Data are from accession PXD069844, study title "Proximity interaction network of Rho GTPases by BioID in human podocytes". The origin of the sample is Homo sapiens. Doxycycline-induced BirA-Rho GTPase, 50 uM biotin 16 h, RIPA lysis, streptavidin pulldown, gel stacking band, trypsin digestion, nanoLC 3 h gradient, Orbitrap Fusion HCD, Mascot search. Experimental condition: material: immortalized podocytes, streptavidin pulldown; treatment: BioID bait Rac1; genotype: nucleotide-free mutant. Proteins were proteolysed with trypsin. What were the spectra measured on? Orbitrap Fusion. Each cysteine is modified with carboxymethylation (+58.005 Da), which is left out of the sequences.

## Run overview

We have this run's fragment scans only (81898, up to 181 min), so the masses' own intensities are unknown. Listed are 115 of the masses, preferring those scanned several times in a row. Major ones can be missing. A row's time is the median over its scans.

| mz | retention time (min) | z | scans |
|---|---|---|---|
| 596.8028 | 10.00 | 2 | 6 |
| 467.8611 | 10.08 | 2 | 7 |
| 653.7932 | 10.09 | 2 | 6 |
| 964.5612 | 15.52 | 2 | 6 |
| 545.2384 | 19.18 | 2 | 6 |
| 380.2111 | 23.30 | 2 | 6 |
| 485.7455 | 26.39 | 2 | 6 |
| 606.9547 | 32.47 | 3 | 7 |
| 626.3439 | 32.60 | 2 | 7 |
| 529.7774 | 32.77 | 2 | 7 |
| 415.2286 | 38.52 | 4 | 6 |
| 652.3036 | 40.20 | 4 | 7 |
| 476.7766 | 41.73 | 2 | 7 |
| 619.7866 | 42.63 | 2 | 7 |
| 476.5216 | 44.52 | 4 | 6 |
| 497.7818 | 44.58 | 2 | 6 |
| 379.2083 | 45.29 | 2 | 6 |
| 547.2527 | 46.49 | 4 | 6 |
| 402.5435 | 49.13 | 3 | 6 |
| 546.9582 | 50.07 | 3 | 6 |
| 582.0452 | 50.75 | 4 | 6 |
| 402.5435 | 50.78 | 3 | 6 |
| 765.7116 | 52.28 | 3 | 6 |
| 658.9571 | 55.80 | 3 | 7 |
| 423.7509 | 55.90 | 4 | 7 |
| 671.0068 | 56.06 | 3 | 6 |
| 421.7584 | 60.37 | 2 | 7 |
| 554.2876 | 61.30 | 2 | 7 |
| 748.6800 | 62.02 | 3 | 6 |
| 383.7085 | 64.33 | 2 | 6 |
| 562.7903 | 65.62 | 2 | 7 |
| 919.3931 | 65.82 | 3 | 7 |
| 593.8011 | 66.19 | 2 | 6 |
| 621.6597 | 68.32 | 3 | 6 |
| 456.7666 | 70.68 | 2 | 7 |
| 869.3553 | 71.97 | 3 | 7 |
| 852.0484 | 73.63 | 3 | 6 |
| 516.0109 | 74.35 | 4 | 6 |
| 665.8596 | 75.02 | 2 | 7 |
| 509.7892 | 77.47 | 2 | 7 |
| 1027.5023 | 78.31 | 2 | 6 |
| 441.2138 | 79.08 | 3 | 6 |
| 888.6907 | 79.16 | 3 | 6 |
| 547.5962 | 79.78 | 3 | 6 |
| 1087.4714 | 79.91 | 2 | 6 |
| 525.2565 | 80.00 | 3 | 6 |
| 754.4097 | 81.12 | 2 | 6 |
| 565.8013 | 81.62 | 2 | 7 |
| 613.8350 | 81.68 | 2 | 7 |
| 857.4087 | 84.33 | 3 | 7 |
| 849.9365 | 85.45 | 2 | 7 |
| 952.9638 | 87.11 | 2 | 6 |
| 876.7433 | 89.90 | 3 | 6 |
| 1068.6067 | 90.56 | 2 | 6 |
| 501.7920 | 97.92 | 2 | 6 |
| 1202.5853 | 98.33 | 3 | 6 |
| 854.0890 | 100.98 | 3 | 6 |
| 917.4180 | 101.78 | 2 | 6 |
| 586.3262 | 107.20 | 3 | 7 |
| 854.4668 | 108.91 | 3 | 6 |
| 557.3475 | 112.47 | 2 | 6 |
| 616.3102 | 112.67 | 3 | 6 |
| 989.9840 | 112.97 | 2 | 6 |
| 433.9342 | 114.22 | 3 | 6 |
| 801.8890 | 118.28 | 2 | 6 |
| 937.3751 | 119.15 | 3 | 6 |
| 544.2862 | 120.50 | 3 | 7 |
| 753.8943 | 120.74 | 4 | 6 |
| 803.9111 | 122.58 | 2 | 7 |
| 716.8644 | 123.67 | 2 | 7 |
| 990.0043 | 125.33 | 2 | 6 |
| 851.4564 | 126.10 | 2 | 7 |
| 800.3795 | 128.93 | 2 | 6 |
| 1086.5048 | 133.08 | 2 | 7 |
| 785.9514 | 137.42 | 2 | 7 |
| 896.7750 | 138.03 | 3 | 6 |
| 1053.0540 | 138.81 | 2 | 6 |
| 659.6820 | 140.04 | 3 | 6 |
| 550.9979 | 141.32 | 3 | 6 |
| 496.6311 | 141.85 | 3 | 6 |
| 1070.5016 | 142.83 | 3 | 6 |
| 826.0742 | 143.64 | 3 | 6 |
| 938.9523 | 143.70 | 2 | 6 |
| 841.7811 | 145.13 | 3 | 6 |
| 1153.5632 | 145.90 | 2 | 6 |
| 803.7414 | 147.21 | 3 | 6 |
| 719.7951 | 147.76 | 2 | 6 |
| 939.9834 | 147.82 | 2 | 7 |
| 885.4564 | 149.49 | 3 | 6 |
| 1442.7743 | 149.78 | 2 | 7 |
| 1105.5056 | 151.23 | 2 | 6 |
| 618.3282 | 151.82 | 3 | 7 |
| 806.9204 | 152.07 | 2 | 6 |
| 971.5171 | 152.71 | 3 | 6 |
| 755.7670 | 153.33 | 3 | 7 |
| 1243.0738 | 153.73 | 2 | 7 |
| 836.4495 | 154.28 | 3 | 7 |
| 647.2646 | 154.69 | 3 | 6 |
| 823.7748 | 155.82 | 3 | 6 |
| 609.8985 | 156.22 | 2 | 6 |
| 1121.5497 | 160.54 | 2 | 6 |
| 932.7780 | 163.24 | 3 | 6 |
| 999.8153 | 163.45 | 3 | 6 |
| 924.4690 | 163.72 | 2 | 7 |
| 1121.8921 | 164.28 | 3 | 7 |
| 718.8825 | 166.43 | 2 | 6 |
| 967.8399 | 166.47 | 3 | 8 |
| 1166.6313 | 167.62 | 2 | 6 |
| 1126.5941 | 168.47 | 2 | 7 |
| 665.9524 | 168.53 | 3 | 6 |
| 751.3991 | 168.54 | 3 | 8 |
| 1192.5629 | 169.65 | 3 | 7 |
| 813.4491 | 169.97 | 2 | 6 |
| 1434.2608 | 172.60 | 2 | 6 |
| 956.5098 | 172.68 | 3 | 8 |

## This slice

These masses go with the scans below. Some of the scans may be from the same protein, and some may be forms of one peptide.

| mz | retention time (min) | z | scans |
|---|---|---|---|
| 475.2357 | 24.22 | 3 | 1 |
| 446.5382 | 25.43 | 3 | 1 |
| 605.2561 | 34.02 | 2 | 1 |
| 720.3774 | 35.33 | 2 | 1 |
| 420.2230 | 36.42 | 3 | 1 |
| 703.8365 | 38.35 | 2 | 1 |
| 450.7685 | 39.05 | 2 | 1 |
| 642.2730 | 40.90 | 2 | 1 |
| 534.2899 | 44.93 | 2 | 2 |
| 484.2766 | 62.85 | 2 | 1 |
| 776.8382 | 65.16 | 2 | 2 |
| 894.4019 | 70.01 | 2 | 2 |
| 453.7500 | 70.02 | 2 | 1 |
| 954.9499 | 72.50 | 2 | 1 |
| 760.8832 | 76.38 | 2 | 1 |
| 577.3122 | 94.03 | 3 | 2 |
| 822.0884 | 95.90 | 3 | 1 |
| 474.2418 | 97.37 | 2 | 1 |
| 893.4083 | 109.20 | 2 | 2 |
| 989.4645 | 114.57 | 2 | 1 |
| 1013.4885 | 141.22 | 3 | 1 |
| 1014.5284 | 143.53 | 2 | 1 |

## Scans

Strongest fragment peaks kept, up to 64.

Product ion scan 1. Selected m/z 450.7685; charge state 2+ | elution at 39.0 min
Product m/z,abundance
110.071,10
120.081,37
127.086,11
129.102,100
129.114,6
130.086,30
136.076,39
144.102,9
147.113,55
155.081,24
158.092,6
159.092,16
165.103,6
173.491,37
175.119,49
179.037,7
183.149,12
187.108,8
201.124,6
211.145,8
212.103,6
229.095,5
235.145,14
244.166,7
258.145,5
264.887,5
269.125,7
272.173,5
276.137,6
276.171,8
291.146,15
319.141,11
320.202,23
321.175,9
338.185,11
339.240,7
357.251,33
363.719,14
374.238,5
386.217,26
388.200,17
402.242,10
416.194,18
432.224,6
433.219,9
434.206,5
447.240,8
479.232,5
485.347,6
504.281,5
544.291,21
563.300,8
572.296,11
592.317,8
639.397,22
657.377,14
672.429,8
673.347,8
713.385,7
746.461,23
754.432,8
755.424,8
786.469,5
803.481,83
Peptide candidates:
#1 PGGGFKPIK (confidence 0.99)
Protein: SH2 domain-containing adapter protein B (SHB, Q15464)
Identified fragments:
129.102 y1-H2O
803.481 y8
147.113 y1
120.081 imm. F
357.251 y3
130.086 y1-NH3
155.081 b2
746.461 y7
544.291 b6
416.194 b5
388.200 a5
319.141 GGGF internal
127.086 a2
402.242 y8++
321.175 b7++
754.432 b8
269.125 b4
339.240 y3-H2O
485.347 y4
212.103 b3

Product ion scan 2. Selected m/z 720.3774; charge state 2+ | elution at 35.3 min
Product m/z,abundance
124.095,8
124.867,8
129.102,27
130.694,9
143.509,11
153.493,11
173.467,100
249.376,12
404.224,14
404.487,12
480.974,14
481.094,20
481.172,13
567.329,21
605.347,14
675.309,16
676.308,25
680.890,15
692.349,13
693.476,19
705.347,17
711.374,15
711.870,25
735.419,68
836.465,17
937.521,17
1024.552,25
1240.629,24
Peptide candidates:
#1 KASESTTPAPPTPR (confidence 0.90)
Protein: MICAL-like protein 1 (MICALL1, Q8N3F8)
Identified fragments:
735.419 y7
1024.552 y10
711.870 parent-NH3++
1240.629 y12
567.329 y5
705.347 b7
937.521 y9
836.465 y8
711.374 parent-H2O++

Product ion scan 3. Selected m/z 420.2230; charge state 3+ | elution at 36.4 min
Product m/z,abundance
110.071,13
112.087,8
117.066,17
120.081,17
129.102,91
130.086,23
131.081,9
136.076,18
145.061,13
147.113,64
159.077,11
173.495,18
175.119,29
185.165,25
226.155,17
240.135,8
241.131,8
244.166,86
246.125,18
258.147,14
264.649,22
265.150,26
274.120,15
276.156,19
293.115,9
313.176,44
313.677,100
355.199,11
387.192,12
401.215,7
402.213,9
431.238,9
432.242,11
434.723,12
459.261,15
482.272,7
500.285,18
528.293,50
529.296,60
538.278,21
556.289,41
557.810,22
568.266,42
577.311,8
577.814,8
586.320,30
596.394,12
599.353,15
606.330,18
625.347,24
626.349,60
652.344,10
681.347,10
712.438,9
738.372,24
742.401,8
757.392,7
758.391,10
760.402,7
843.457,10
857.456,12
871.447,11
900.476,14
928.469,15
Peptide candidates:
#1 SGTRPGPFSQPK (confidence 0.99)
Protein: MICAL-like protein 1 (MICALL1, Q8N3F8)
Identified fragments:
129.102 y1-H2O
244.166 y2
147.113 y1
528.293 a6
556.289 b6
586.320 y11++
130.086 y1-NH3
557.810 y10++
538.278 b6-H2O
606.330 y5
226.155 y2-H2O
120.081 imm. F
117.066 a2
459.261 y4
145.061 b2
857.456 y8
355.199 y3-NH3
402.213 b4
577.814 y11-NH3++
241.131 b5-H2O++
112.087 imm. R-NH3
577.311 y11-H2O++
742.401 y7-H2O
760.402 y7

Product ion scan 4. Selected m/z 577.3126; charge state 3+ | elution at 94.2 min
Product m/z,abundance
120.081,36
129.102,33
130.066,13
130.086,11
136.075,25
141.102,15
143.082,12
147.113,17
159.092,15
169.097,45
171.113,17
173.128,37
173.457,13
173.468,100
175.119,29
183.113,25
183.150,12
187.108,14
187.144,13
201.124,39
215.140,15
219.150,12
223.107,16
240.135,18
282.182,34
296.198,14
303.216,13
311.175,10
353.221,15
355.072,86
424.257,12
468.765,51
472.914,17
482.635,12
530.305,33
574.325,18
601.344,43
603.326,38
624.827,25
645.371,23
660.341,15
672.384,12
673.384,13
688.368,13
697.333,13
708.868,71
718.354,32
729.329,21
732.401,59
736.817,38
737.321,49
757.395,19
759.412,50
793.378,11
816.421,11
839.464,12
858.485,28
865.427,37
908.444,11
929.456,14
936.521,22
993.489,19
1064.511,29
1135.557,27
Peptide candidates:
#1 VTIPALAAQFN(+0.98)GNEKR (confidence 0.99)
Protein: SH2 domain-containing adapter protein B (SHB, Q15464)
Identified fragments:
708.868 y13++
201.124 b2
603.326 y5
173.128 a2
865.427 y7
120.081 imm. F
282.182 IPA internal
718.354 y6
175.119 y1
1064.511 y9
1135.557 y10
624.827 y11++
183.113 b2-H2O
993.489 y8
472.914 y13+++
353.221 PALA internal
660.341 y12++
296.198 b3-H2O
303.216 y2
424.257 PALAA internal

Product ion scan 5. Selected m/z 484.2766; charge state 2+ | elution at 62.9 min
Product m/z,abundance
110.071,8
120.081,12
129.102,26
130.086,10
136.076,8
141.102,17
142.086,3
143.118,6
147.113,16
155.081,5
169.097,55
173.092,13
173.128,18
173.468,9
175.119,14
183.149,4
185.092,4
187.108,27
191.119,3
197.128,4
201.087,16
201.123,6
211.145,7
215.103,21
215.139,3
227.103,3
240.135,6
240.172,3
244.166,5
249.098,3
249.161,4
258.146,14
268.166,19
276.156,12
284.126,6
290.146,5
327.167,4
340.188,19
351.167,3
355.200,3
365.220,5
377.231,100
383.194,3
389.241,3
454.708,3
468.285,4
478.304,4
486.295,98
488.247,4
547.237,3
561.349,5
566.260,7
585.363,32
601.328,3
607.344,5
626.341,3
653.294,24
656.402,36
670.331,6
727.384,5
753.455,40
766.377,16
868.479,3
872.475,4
Peptide candidates:
#1 VDPAVPLEK (confidence 0.99)
Protein: SH2 domain-containing adapter protein B (SHB, Q15464)
Identified fragments:
377.231 y7++
486.295 y4
169.097 PA internal
753.455 y7
656.402 y6
585.363 y5
187.108 a2
129.102 y1-H2O
215.103 b2
268.166 PAV internal
340.188 PLE internal
141.102 PA-CO internal
147.113 y1
258.146 y2-H2O
276.156 y2
130.086 y1-NH3
211.145 PL internal
284.126 DPA internal
607.344 PAVPLE internal
365.220 PAVP internal
468.285 y4-H2O
183.149 PL-CO internal
478.304 PAVPL internal
197.128 VP internal
355.200 a4
868.479 y8
389.241 y3
383.194 b4

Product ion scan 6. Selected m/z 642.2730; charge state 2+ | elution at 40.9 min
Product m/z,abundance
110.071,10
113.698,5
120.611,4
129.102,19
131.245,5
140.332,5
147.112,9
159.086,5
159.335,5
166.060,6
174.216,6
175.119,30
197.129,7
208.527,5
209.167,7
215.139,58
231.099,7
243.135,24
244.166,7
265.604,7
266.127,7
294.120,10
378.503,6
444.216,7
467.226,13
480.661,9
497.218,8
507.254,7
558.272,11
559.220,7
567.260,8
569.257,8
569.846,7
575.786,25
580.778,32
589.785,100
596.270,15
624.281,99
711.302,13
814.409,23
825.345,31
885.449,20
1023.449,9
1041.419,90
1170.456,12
Peptide candidates:
#1 LESENDEYER (confidence 0.99)
Protein: Pre-mRNA-processing factor 6 (PRPF6, O94906)
Identified fragments:
1041.419 y8
215.139 a2
825.345 y6
175.119 y1
243.135 b2
596.270 y4
711.302 y5
467.226 y3
1170.456 y9

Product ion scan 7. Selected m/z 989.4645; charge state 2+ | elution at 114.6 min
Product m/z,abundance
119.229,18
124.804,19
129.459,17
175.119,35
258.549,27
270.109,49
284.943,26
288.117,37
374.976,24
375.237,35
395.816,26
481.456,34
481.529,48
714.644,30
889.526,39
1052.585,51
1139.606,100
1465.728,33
Peptide candidates:
#1 GTEICNYSYSSNILSIR (confidence 0.90)
Protein: WD repeat domain phosphoinositide-interacting protein 1 (WIPI1, Q5MNZ9)
Identified fragments:
1139.606 y10
1052.585 y9
270.109 b3-H2O
889.526 y8
288.117 b3
375.237 y3
175.119 y1

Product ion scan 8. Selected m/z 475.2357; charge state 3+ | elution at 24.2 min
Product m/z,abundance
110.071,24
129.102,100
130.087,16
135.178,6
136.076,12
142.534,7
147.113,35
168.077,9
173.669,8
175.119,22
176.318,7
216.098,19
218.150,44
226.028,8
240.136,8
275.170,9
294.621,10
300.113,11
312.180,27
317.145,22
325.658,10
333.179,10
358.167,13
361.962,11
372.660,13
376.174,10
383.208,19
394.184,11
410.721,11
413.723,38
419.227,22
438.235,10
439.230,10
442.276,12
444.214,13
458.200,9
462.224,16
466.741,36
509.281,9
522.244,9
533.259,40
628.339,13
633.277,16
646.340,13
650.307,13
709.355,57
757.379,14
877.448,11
Peptide candidates:
#1 QQHQQQLAEDAK (confidence 0.99)
Protein: MICAL-like protein 1 (MICALL1, Q8N3F8)
Identified fragments:
129.102 y1-H2O
218.150 y2
533.259 y5
147.113 y1
110.071 imm. H
317.145 b5-NH3++
130.087 y1-NH3
633.277 b5-NH3
462.224 y4
757.379 y7-NH3
444.214 y4-H2O
646.340 y6
650.307 b5
628.339 y6-H2O
394.184 b3
333.179 y3
325.658 b5++
376.174 b3-H2O
522.244 b4

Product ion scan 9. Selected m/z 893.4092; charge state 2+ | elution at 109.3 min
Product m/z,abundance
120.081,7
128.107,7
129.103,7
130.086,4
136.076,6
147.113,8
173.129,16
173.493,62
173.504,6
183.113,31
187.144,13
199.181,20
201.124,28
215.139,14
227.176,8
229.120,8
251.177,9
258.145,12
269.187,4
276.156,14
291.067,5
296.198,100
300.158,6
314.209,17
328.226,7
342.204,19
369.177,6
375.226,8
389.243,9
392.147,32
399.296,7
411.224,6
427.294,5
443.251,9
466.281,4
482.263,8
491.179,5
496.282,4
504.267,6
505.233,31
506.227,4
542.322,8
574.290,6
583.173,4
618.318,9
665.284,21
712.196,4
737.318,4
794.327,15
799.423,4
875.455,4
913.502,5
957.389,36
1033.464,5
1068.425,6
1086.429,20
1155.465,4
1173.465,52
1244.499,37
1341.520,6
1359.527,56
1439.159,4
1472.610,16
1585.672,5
Peptide candidates:
#1 VTLLDASEYECEVEK (confidence 0.99)
Protein: Band 4.1-like protein 1 (EPB41L1, Q9H4G0)
Identified fragments:
296.198 b3-H2O
1359.527 y11
1173.465 y9
1244.499 y10
957.389 y7
183.113 b2-H2O
201.124 b2
665.284 y5
1086.429 y8
199.181 LL-CO internal
342.204 LLD internal
314.209 b3
173.129 a2
1472.610 y12
794.327 y6
276.156 y2
215.139 TL internal
187.144 TL-CO internal
258.145 y2-H2O
443.251 TLLD internal
147.113 y1
375.226 y3
227.176 LL internal
542.322 b5
229.120 LD internal
328.226 TLL internal
399.296 a4
129.103 y1-H2O
136.076 imm. Y
1068.425 y8-H2O
300.158 LDA internal
504.267 y4
1341.520 y11-H2O
427.294 b4
291.067 EC internal
1155.465 y9-H2O
130.086 y1-NH3
583.173 EYEC internal

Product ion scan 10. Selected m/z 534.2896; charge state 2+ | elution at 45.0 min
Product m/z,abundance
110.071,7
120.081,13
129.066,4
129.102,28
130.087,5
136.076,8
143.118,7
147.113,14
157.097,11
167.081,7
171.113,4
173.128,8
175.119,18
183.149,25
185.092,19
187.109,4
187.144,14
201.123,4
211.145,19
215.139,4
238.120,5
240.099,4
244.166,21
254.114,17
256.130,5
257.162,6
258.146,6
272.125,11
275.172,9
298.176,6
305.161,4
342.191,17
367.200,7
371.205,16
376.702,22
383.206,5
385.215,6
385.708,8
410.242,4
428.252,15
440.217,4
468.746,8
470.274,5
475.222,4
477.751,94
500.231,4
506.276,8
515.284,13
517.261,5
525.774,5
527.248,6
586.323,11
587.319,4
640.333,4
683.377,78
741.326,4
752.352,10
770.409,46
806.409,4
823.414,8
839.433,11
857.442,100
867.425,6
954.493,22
Peptide candidates:
#1 LPSSPASPSPK (confidence 0.99)
Protein: Band 4.1-like protein 1 (EPB41L1, Q9H4G0)
Identified fragments:
857.442 y9
477.751 y10++
683.377 y7
770.409 y8
129.102 y1-H2O
183.149 a2
954.493 y10
376.702 y8-H2O++
244.166 y2
211.145 b2
185.092 PS internal
254.114 PSS-H2O internal
342.191 y7++
428.252 y4
147.113 y1
515.284 y5
586.323 y6
272.125 PSS internal
157.097 PS-CO internal
839.433 y9-H2O
385.708 y8++
468.746 y10-H2O++
367.200 b4-H2O
167.081 PS-H2O internal
298.176 b3
527.248 PSSPAS internal
385.215 b4
258.146 y5++
130.087 y1-NH3
238.120 SPA-H2O internal
525.774 parent-NH3++
256.130 SPA internal
410.242 y4-H2O
440.217 PSSPA internal
806.409 b9-H2O
640.333 b7

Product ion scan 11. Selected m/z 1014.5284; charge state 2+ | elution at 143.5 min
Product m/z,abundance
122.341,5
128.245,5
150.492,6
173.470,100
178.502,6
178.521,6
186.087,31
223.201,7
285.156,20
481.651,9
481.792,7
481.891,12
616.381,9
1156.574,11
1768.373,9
Peptide candidates:
#1 GQVLFDLVCEHLNLLEK (confidence 0.60)
Protein: Band 4.1-like protein 1 (EPB41L1, Q9H4G0), if the peptide is right
Identified fragments:
186.087 b2
285.156 b3
1156.574 y9

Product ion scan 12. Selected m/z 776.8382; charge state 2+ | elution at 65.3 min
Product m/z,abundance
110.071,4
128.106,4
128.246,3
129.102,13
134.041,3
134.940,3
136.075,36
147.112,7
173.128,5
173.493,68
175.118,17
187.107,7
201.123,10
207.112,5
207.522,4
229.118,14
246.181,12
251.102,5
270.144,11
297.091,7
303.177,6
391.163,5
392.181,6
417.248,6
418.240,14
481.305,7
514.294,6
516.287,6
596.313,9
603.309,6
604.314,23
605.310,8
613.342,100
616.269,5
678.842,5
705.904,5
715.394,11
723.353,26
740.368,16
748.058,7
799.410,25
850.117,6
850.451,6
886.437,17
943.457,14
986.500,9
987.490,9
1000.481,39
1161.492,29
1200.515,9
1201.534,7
Peptide candidates:
#1 LDYCGGSGEPGGVQR (confidence 0.99)
Protein: SH2 domain-containing adapter protein B (SHB, Q15464)
Identified fragments:
613.342 y6
1000.481 y11
136.075 imm. Y
1161.492 y12
799.410 y8
175.118 y1
886.437 y9
943.457 y10
229.118 b2
201.123 a2
596.313 y6-NH3
392.181 b3
516.287 y5
303.177 y2

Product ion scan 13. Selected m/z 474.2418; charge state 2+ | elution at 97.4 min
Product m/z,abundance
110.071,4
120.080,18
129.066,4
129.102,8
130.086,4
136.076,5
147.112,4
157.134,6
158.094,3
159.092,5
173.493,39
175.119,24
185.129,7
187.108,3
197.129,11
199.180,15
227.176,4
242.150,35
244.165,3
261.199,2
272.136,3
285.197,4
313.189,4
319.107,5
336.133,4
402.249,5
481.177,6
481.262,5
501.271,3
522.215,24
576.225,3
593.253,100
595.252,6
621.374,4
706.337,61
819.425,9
Peptide candidates:
#1 GALLAWCR (confidence 0.99)
Protein: MICAL-like protein 1 (MICALL1, Q8N3F8)
Identified fragments:
593.253 y4
706.337 y5
242.150 b3
522.215 y3
175.119 y1
199.180 LL-CO internal
819.425 y6
185.129 AL internal
157.134 AL-CO internal
319.107 y2-NH3
159.092 imm. W
227.176 LL internal
129.066 b2
336.133 y2
576.225 y4-NH3
158.094 y1-NH3

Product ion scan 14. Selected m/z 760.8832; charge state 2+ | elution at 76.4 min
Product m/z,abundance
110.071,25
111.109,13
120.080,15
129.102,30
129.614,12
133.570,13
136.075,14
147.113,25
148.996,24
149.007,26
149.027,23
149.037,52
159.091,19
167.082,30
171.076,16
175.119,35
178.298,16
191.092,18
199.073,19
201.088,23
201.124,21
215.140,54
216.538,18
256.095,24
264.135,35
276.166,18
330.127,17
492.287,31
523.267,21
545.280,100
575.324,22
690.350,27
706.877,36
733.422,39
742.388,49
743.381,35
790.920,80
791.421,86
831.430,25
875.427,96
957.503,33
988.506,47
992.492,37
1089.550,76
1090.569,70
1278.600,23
Peptide candidates:
#1 LWMMKGQIEEQK (confidence 0.30)
Protein: Pre-mRNA-processing factor 6 (PRPF6, O94906), if the peptide is right
Identified fragments:
875.427 b7
1090.569 y9
988.506 b8
129.102 y1-H2O
690.350 b5
147.113 y1
831.430 y7
159.091 imm. W

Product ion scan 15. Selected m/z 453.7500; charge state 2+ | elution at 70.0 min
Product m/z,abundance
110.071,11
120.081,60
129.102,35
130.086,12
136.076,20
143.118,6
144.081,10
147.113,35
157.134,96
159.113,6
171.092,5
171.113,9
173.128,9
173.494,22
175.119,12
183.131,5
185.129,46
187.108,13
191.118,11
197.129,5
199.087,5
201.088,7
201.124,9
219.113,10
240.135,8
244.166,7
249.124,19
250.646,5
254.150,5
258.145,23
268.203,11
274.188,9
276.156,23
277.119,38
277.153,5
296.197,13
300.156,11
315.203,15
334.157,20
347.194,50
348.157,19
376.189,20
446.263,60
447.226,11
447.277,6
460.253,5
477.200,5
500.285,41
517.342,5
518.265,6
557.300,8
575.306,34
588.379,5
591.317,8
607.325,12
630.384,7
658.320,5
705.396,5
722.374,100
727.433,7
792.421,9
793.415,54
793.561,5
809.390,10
Peptide candidates:
#1 LAFEVAEK (confidence 0.99)
Protein: MICAL-like protein 1 (MICALL1, Q8N3F8)
Identified fragments:
722.374 y6
157.134 a2
120.081 imm. F
446.263 y4
793.415 y7
347.194 y3
185.129 b2
277.119 FE internal
129.102 y1-H2O
147.113 y1
575.306 y5
276.156 y2
258.145 y2-H2O
376.189 FEV internal
348.157 AFE internal
249.124 FE-CO internal
130.086 y1-NH3
447.226 AFEV internal
191.118 AF-CO internal
300.156 EVA internal
219.113 AF internal
171.113 VA internal
557.300 y5-H2O
201.088 AE internal
143.118 VA-CO internal

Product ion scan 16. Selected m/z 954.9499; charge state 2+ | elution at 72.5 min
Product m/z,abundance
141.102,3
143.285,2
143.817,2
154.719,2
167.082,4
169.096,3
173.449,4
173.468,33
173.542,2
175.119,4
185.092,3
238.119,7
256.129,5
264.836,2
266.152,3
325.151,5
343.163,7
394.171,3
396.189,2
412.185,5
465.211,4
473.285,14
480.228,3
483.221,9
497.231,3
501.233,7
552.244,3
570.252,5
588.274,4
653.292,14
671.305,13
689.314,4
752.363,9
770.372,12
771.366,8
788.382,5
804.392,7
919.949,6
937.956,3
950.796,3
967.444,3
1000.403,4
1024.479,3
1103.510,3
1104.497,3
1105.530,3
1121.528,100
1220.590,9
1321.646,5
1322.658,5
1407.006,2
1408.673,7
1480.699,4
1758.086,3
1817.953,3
Peptide candidates:
#1 PSASSASTVPGYSEDGGALR (confidence 0.99)
Protein: WD repeat domain phosphoinositide-interacting protein 1 (WIPI1, Q5MNZ9)
Identified fragments:
1121.528 y11
473.285 y5
671.305 b8-H2O
770.372 b9-H2O
1220.590 y12
483.221 b6-H2O
1408.673 y14
343.163 b4
804.392 y8
501.233 b6
238.119 b3-H2O
256.129 b3
788.382 b9
325.151 b4-H2O
412.185 b5-H2O
570.252 b7-H2O
1322.658 y13 13C
1321.646 y13
175.119 y1
167.082 b2-H2O
689.314 b8
185.092 b2
967.444 y9
1024.479 y10
1103.510 y11-H2O
1104.497 y11-NH3
1105.530 b12

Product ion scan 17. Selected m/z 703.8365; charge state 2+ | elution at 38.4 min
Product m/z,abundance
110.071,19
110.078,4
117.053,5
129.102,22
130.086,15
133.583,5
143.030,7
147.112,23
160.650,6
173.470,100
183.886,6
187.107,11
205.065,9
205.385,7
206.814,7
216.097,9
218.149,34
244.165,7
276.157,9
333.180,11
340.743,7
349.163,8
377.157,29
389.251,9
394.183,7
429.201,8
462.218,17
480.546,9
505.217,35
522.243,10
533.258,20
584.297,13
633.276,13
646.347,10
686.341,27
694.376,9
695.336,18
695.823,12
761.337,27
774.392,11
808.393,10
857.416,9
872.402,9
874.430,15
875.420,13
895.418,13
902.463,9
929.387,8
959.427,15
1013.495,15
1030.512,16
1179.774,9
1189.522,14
Relative to scan 8, the neutral mass is about 17.03 Da lighter. Shared peaks include that scan's y1, y2, y3, y4, y5 and y6. Shifted by that mass: that scan's b3 to 377.157, b4 to 505.217, b5 to 633.276.
Peptide candidates:
#1 (-17.03)-QQHQQQLAEDAK (confidence 0.99)
Protein: MICAL-like protein 1 (MICALL1, Q8N3F8)
Identified fragments:
505.217 b4
218.149 y2
377.157 b3
761.337 b6
147.112 y1
129.102 y1-H2O
533.258 y5
110.071 imm. H
695.336 parent-NH3++
462.218 y4
1030.512 y9
1013.495 y9-NH3
874.430 b7
130.086 y1-NH3
1189.522 b10
633.276 b5
584.297 y10++
333.180 y3
774.392 y7
646.347 y6
522.243 QHQQ internal
902.463 y8
349.163 a3
429.201 b7-NH3++
394.183 QHQ internal

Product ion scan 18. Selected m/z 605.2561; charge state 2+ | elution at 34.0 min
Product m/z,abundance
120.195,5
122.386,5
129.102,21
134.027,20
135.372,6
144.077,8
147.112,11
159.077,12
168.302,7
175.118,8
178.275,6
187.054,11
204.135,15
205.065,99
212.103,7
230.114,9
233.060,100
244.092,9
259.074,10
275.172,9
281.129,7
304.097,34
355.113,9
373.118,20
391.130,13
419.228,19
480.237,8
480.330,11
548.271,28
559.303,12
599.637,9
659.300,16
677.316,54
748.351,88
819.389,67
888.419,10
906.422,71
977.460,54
Peptide candidates:
#1 CAASAAEESGAGK (confidence 0.99)
Protein: SH2 domain-containing adapter protein B (SHB, Q15464)
Identified fragments:
233.060 b2
205.065 a2
748.351 y8
906.422 y10
819.389 y9
977.460 y11
677.316 y7
304.097 b3
548.271 y6
129.102 y1-H2O
373.118 b4-H2O
134.027 a1
419.228 y5
659.300 y7-H2O
204.135 y2
391.130 b4
159.077 AS internal
147.112 y1
888.419 y10-H2O
275.172 y3
230.114 AAS internal
212.103 AAS-H2O internal

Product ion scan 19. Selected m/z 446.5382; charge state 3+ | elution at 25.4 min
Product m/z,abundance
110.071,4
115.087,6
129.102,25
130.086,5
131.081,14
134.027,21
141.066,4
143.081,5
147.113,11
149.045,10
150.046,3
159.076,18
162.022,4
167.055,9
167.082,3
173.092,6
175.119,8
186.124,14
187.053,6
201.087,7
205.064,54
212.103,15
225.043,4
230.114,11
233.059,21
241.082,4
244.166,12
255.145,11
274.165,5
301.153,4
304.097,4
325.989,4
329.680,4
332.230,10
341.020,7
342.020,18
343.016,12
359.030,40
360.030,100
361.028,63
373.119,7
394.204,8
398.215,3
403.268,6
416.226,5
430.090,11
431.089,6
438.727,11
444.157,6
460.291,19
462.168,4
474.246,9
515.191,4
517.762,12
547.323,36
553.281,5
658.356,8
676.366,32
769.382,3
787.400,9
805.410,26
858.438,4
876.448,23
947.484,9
Compared with scan 18, this peptide measures about 128.10 Da heavier. Recurring here: scan 18's b2, b3 and y1. Moved by the same mass: scan 18's y2 to 332.230 (y3 here), y3 to 403.268 (y4 here), y5 to 547.323 (y6 here), y6 to 676.366 (y7 here), y7 to 805.410 (y8 here).
Peptide candidates:
#1 CAASAAEESGAGKK (confidence 0.99)
Protein: SH2 domain-containing adapter protein B (SHB, Q15464)
Identified fragments:
205.064 a2
547.323 y6
676.366 y7
805.410 y8
129.102 y1-H2O
876.448 y9
134.027 a1
233.059 b2
460.291 y5
159.076 AS internal
212.103 AAS-H2O internal
186.124 GK internal
131.081 AS-CO internal
517.762 y11++
230.114 AAS internal
438.727 y9++
147.113 y1
332.230 y3
474.246 y10++
787.400 y8-H2O
947.484 y10
658.356 y7-H2O
394.204 y8-H2O++
201.087 AE internal
373.119 b4-H2O
115.087 AA-CO internal
403.268 y4
173.092 AE-CO internal
444.157 b5-H2O
143.081 AA internal
130.086 y1-NH3
553.281 y12++
274.165 y6++
329.680 y7-H2O++
304.097 b3
515.191 b6-H2O
141.066 AS-H2O internal
858.438 y9-H2O
462.168 b5
301.153 AASA internal

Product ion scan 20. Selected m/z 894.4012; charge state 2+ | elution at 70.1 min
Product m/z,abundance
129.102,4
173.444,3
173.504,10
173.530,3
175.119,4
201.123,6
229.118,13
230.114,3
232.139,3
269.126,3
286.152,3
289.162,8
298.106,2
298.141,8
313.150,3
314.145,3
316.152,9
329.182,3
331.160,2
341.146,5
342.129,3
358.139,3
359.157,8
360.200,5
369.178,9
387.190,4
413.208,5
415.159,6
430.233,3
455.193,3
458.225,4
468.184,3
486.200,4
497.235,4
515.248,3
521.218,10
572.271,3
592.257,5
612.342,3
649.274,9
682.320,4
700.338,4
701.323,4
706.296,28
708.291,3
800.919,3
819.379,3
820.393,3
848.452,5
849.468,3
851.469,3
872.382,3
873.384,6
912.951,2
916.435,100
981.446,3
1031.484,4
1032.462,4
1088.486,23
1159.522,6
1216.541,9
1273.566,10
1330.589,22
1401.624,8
Peptide candidates:
#1 VESAAGGGAGDPLGGACAGGR (confidence 0.99)
Protein: SH2 domain-containing adapter protein B (SHB, Q15464)
Identified fragments:
916.435 y10
706.296 y8
1088.486 y12
1330.589 y16
229.118 b2
521.218 y5
1273.566 y15
1216.541 y14
316.152 b3
369.178 b4-H2O
649.274 y7
298.141 b3-H2O
1401.624 y17
289.162 y3
359.157 ESAA internal
201.123 a2
1159.522 y13
341.146 AGDP internal
360.200 y4
592.257 y6
458.225 b5
682.320 b9-H2O
701.323 y17++
497.235 b6-H2O
387.190 b4
175.119 y1
700.338 b9
872.382 b11
515.248 b6
232.139 y2
230.114 SAA internal
819.379 y9
430.233 a5
572.271 b7

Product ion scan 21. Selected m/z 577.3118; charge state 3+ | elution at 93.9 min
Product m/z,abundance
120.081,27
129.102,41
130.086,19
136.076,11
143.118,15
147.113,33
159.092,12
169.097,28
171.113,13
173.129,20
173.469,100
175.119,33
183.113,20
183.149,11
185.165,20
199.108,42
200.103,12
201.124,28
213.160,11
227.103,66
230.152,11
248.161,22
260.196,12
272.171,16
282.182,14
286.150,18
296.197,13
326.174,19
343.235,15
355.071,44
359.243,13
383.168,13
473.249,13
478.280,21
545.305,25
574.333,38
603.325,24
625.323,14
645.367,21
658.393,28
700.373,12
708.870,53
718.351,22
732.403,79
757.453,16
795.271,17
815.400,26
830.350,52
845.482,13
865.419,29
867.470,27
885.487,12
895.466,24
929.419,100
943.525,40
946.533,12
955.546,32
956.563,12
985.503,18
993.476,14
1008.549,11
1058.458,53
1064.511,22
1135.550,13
Same precursor as scan 4 and at about the same time. The peaks in common include that scan's y1, y5, y6, y7, y8, y9, y10 and y13++.
Peptide candidates:
#1 VTIPALAAQFN(+0.98)GNEKR (confidence 0.98)
Protein: SH2 domain-containing adapter protein B (SHB, Q15464)
Identified fragments:
708.870 y13++
175.119 y1
865.419 y7
201.124 b2
120.081 imm. F
603.325 y5
1064.511 y9
718.351 y6
183.113 b2-H2O
173.129 a2
993.476 y8
296.197 b3-H2O
1135.550 y10

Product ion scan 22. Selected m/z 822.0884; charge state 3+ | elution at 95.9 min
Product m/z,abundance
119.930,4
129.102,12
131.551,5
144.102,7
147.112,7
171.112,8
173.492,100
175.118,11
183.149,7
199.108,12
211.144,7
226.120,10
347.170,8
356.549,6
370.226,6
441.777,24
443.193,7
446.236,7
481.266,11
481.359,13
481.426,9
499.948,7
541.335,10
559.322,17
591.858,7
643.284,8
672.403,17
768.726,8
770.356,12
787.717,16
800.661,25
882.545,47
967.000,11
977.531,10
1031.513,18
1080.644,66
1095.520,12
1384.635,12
Peptide candidates:
#1 GSSGPQPAKPCSGATPTPLLLVGDR (confidence 0.90)
Protein: MICAL-like protein 1 (MICALL1, Q8N3F8)
Identified fragments:
1080.644 y10
882.545 y8
441.777 y8++
559.322 y5
672.403 y6
1384.635 b15
175.118 y1
967.000 y19-H2O++
347.170 y3
446.236 y4

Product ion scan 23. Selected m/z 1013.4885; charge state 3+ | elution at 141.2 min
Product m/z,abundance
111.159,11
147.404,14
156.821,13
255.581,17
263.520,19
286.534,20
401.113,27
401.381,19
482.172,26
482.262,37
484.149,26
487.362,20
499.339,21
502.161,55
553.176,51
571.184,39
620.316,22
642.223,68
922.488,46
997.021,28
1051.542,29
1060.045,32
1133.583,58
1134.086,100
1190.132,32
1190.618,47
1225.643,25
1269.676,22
Peptide candidates:
#1 (-17.03)-QCQTSALFQFAEISSNTSQLGGAEPVKR (confidence 0.90)
Protein: HMG box transcription factor BBX (BBX, Q8WY36)
Identified fragments:
1134.086 y21++ 13C
642.223 b6-H2O
1133.583 y21++
502.161 b4
922.488 y18++
571.184 b5-H2O
1060.045 y20++
1190.132 y22++
1051.542 y20-NH3++
401.113 b3
484.149 b4-H2O
1225.643 y23++
499.339 y4

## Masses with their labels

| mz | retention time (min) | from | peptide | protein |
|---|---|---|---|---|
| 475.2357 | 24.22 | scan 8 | QQHQQQLAEDAK | MICALL1 |
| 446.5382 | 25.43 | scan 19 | CAASAAEESGAGKK | SHB |
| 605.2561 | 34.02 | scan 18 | CAASAAEESGAGK | SHB |
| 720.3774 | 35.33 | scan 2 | KASESTTPAPPTPR | MICALL1 |
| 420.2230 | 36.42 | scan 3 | SGTRPGPFSQPK | MICALL1 |
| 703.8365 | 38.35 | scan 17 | (-17.03)-QQHQQQLAEDAK | MICALL1 |
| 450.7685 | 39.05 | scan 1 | PGGGFKPIK | SHB |
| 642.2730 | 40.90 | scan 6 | LESENDEYER | PRPF6 |
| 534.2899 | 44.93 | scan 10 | LPSSPASPSPK | EPB41L1 |
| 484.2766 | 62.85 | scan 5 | VDPAVPLEK | SHB |
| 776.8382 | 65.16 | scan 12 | LDYCGGSGEPGGVQR | SHB |
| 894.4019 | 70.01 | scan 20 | VESAAGGGAGDPLGGACAGGR | SHB |
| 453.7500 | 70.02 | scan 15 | LAFEVAEK | MICALL1 |
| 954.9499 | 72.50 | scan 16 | PSASSASTVPGYSEDGGALR | WIPI1 |
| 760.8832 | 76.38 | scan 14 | LWMMKGQIEEQK (only a guess) | PRPF6, if the peptide is right |
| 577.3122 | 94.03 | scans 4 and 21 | VTIPALAAQFN(+0.98)GNEKR | SHB |
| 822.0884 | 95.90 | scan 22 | GSSGPQPAKPCSGATPTPLLLVGDR | MICALL1 |
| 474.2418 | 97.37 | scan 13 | GALLAWCR | MICALL1 |
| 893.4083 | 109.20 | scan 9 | VTLLDASEYECEVEK | EPB41L1 |
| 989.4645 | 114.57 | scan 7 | GTEICNYSYSSNILSIR | WIPI1 |
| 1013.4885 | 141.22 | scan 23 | (-17.03)-QCQTSALFQFAEISSNTSQLGGAEPVKR | BBX |
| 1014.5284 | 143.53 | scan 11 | GQVLFDLVCEHLNLLEK (uncertain) | EPB41L1, if the peptide is right |

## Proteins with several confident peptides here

- Scans 1, 4, 5, 12, 18, 19, 20 and 21: 7 peptides of SH2 domain-containing adapter protein B (SHB, Q15464). These scans cover residues 112-126, 188-208, 224-237, 345-360, 377-385 and 399-407 of its 509 residues.
- Scans 2, 3, 8, 13, 15, 17 and 22: 6 peptides of MICAL-like protein 1 (MICALL1, Q8N3F8). These scans cover residues 6-13, 65-72, 227-250, 307-320 and 587-611 of its 863 residues.
- Scans 7 and 16: 2 peptides of WD repeat domain phosphoinositide-interacting protein 1 (WIPI1, Q5MNZ9). These scans cover residues 91-107 and 388-407 of its 446 residues.
- Scans 9 and 10: 2 peptides of Band 4.1-like protein 1 (EPB41L1, Q9H4G0). These scans cover residues 101-115 and 538-548 of its 881 residues. Scan 11 may belong here too.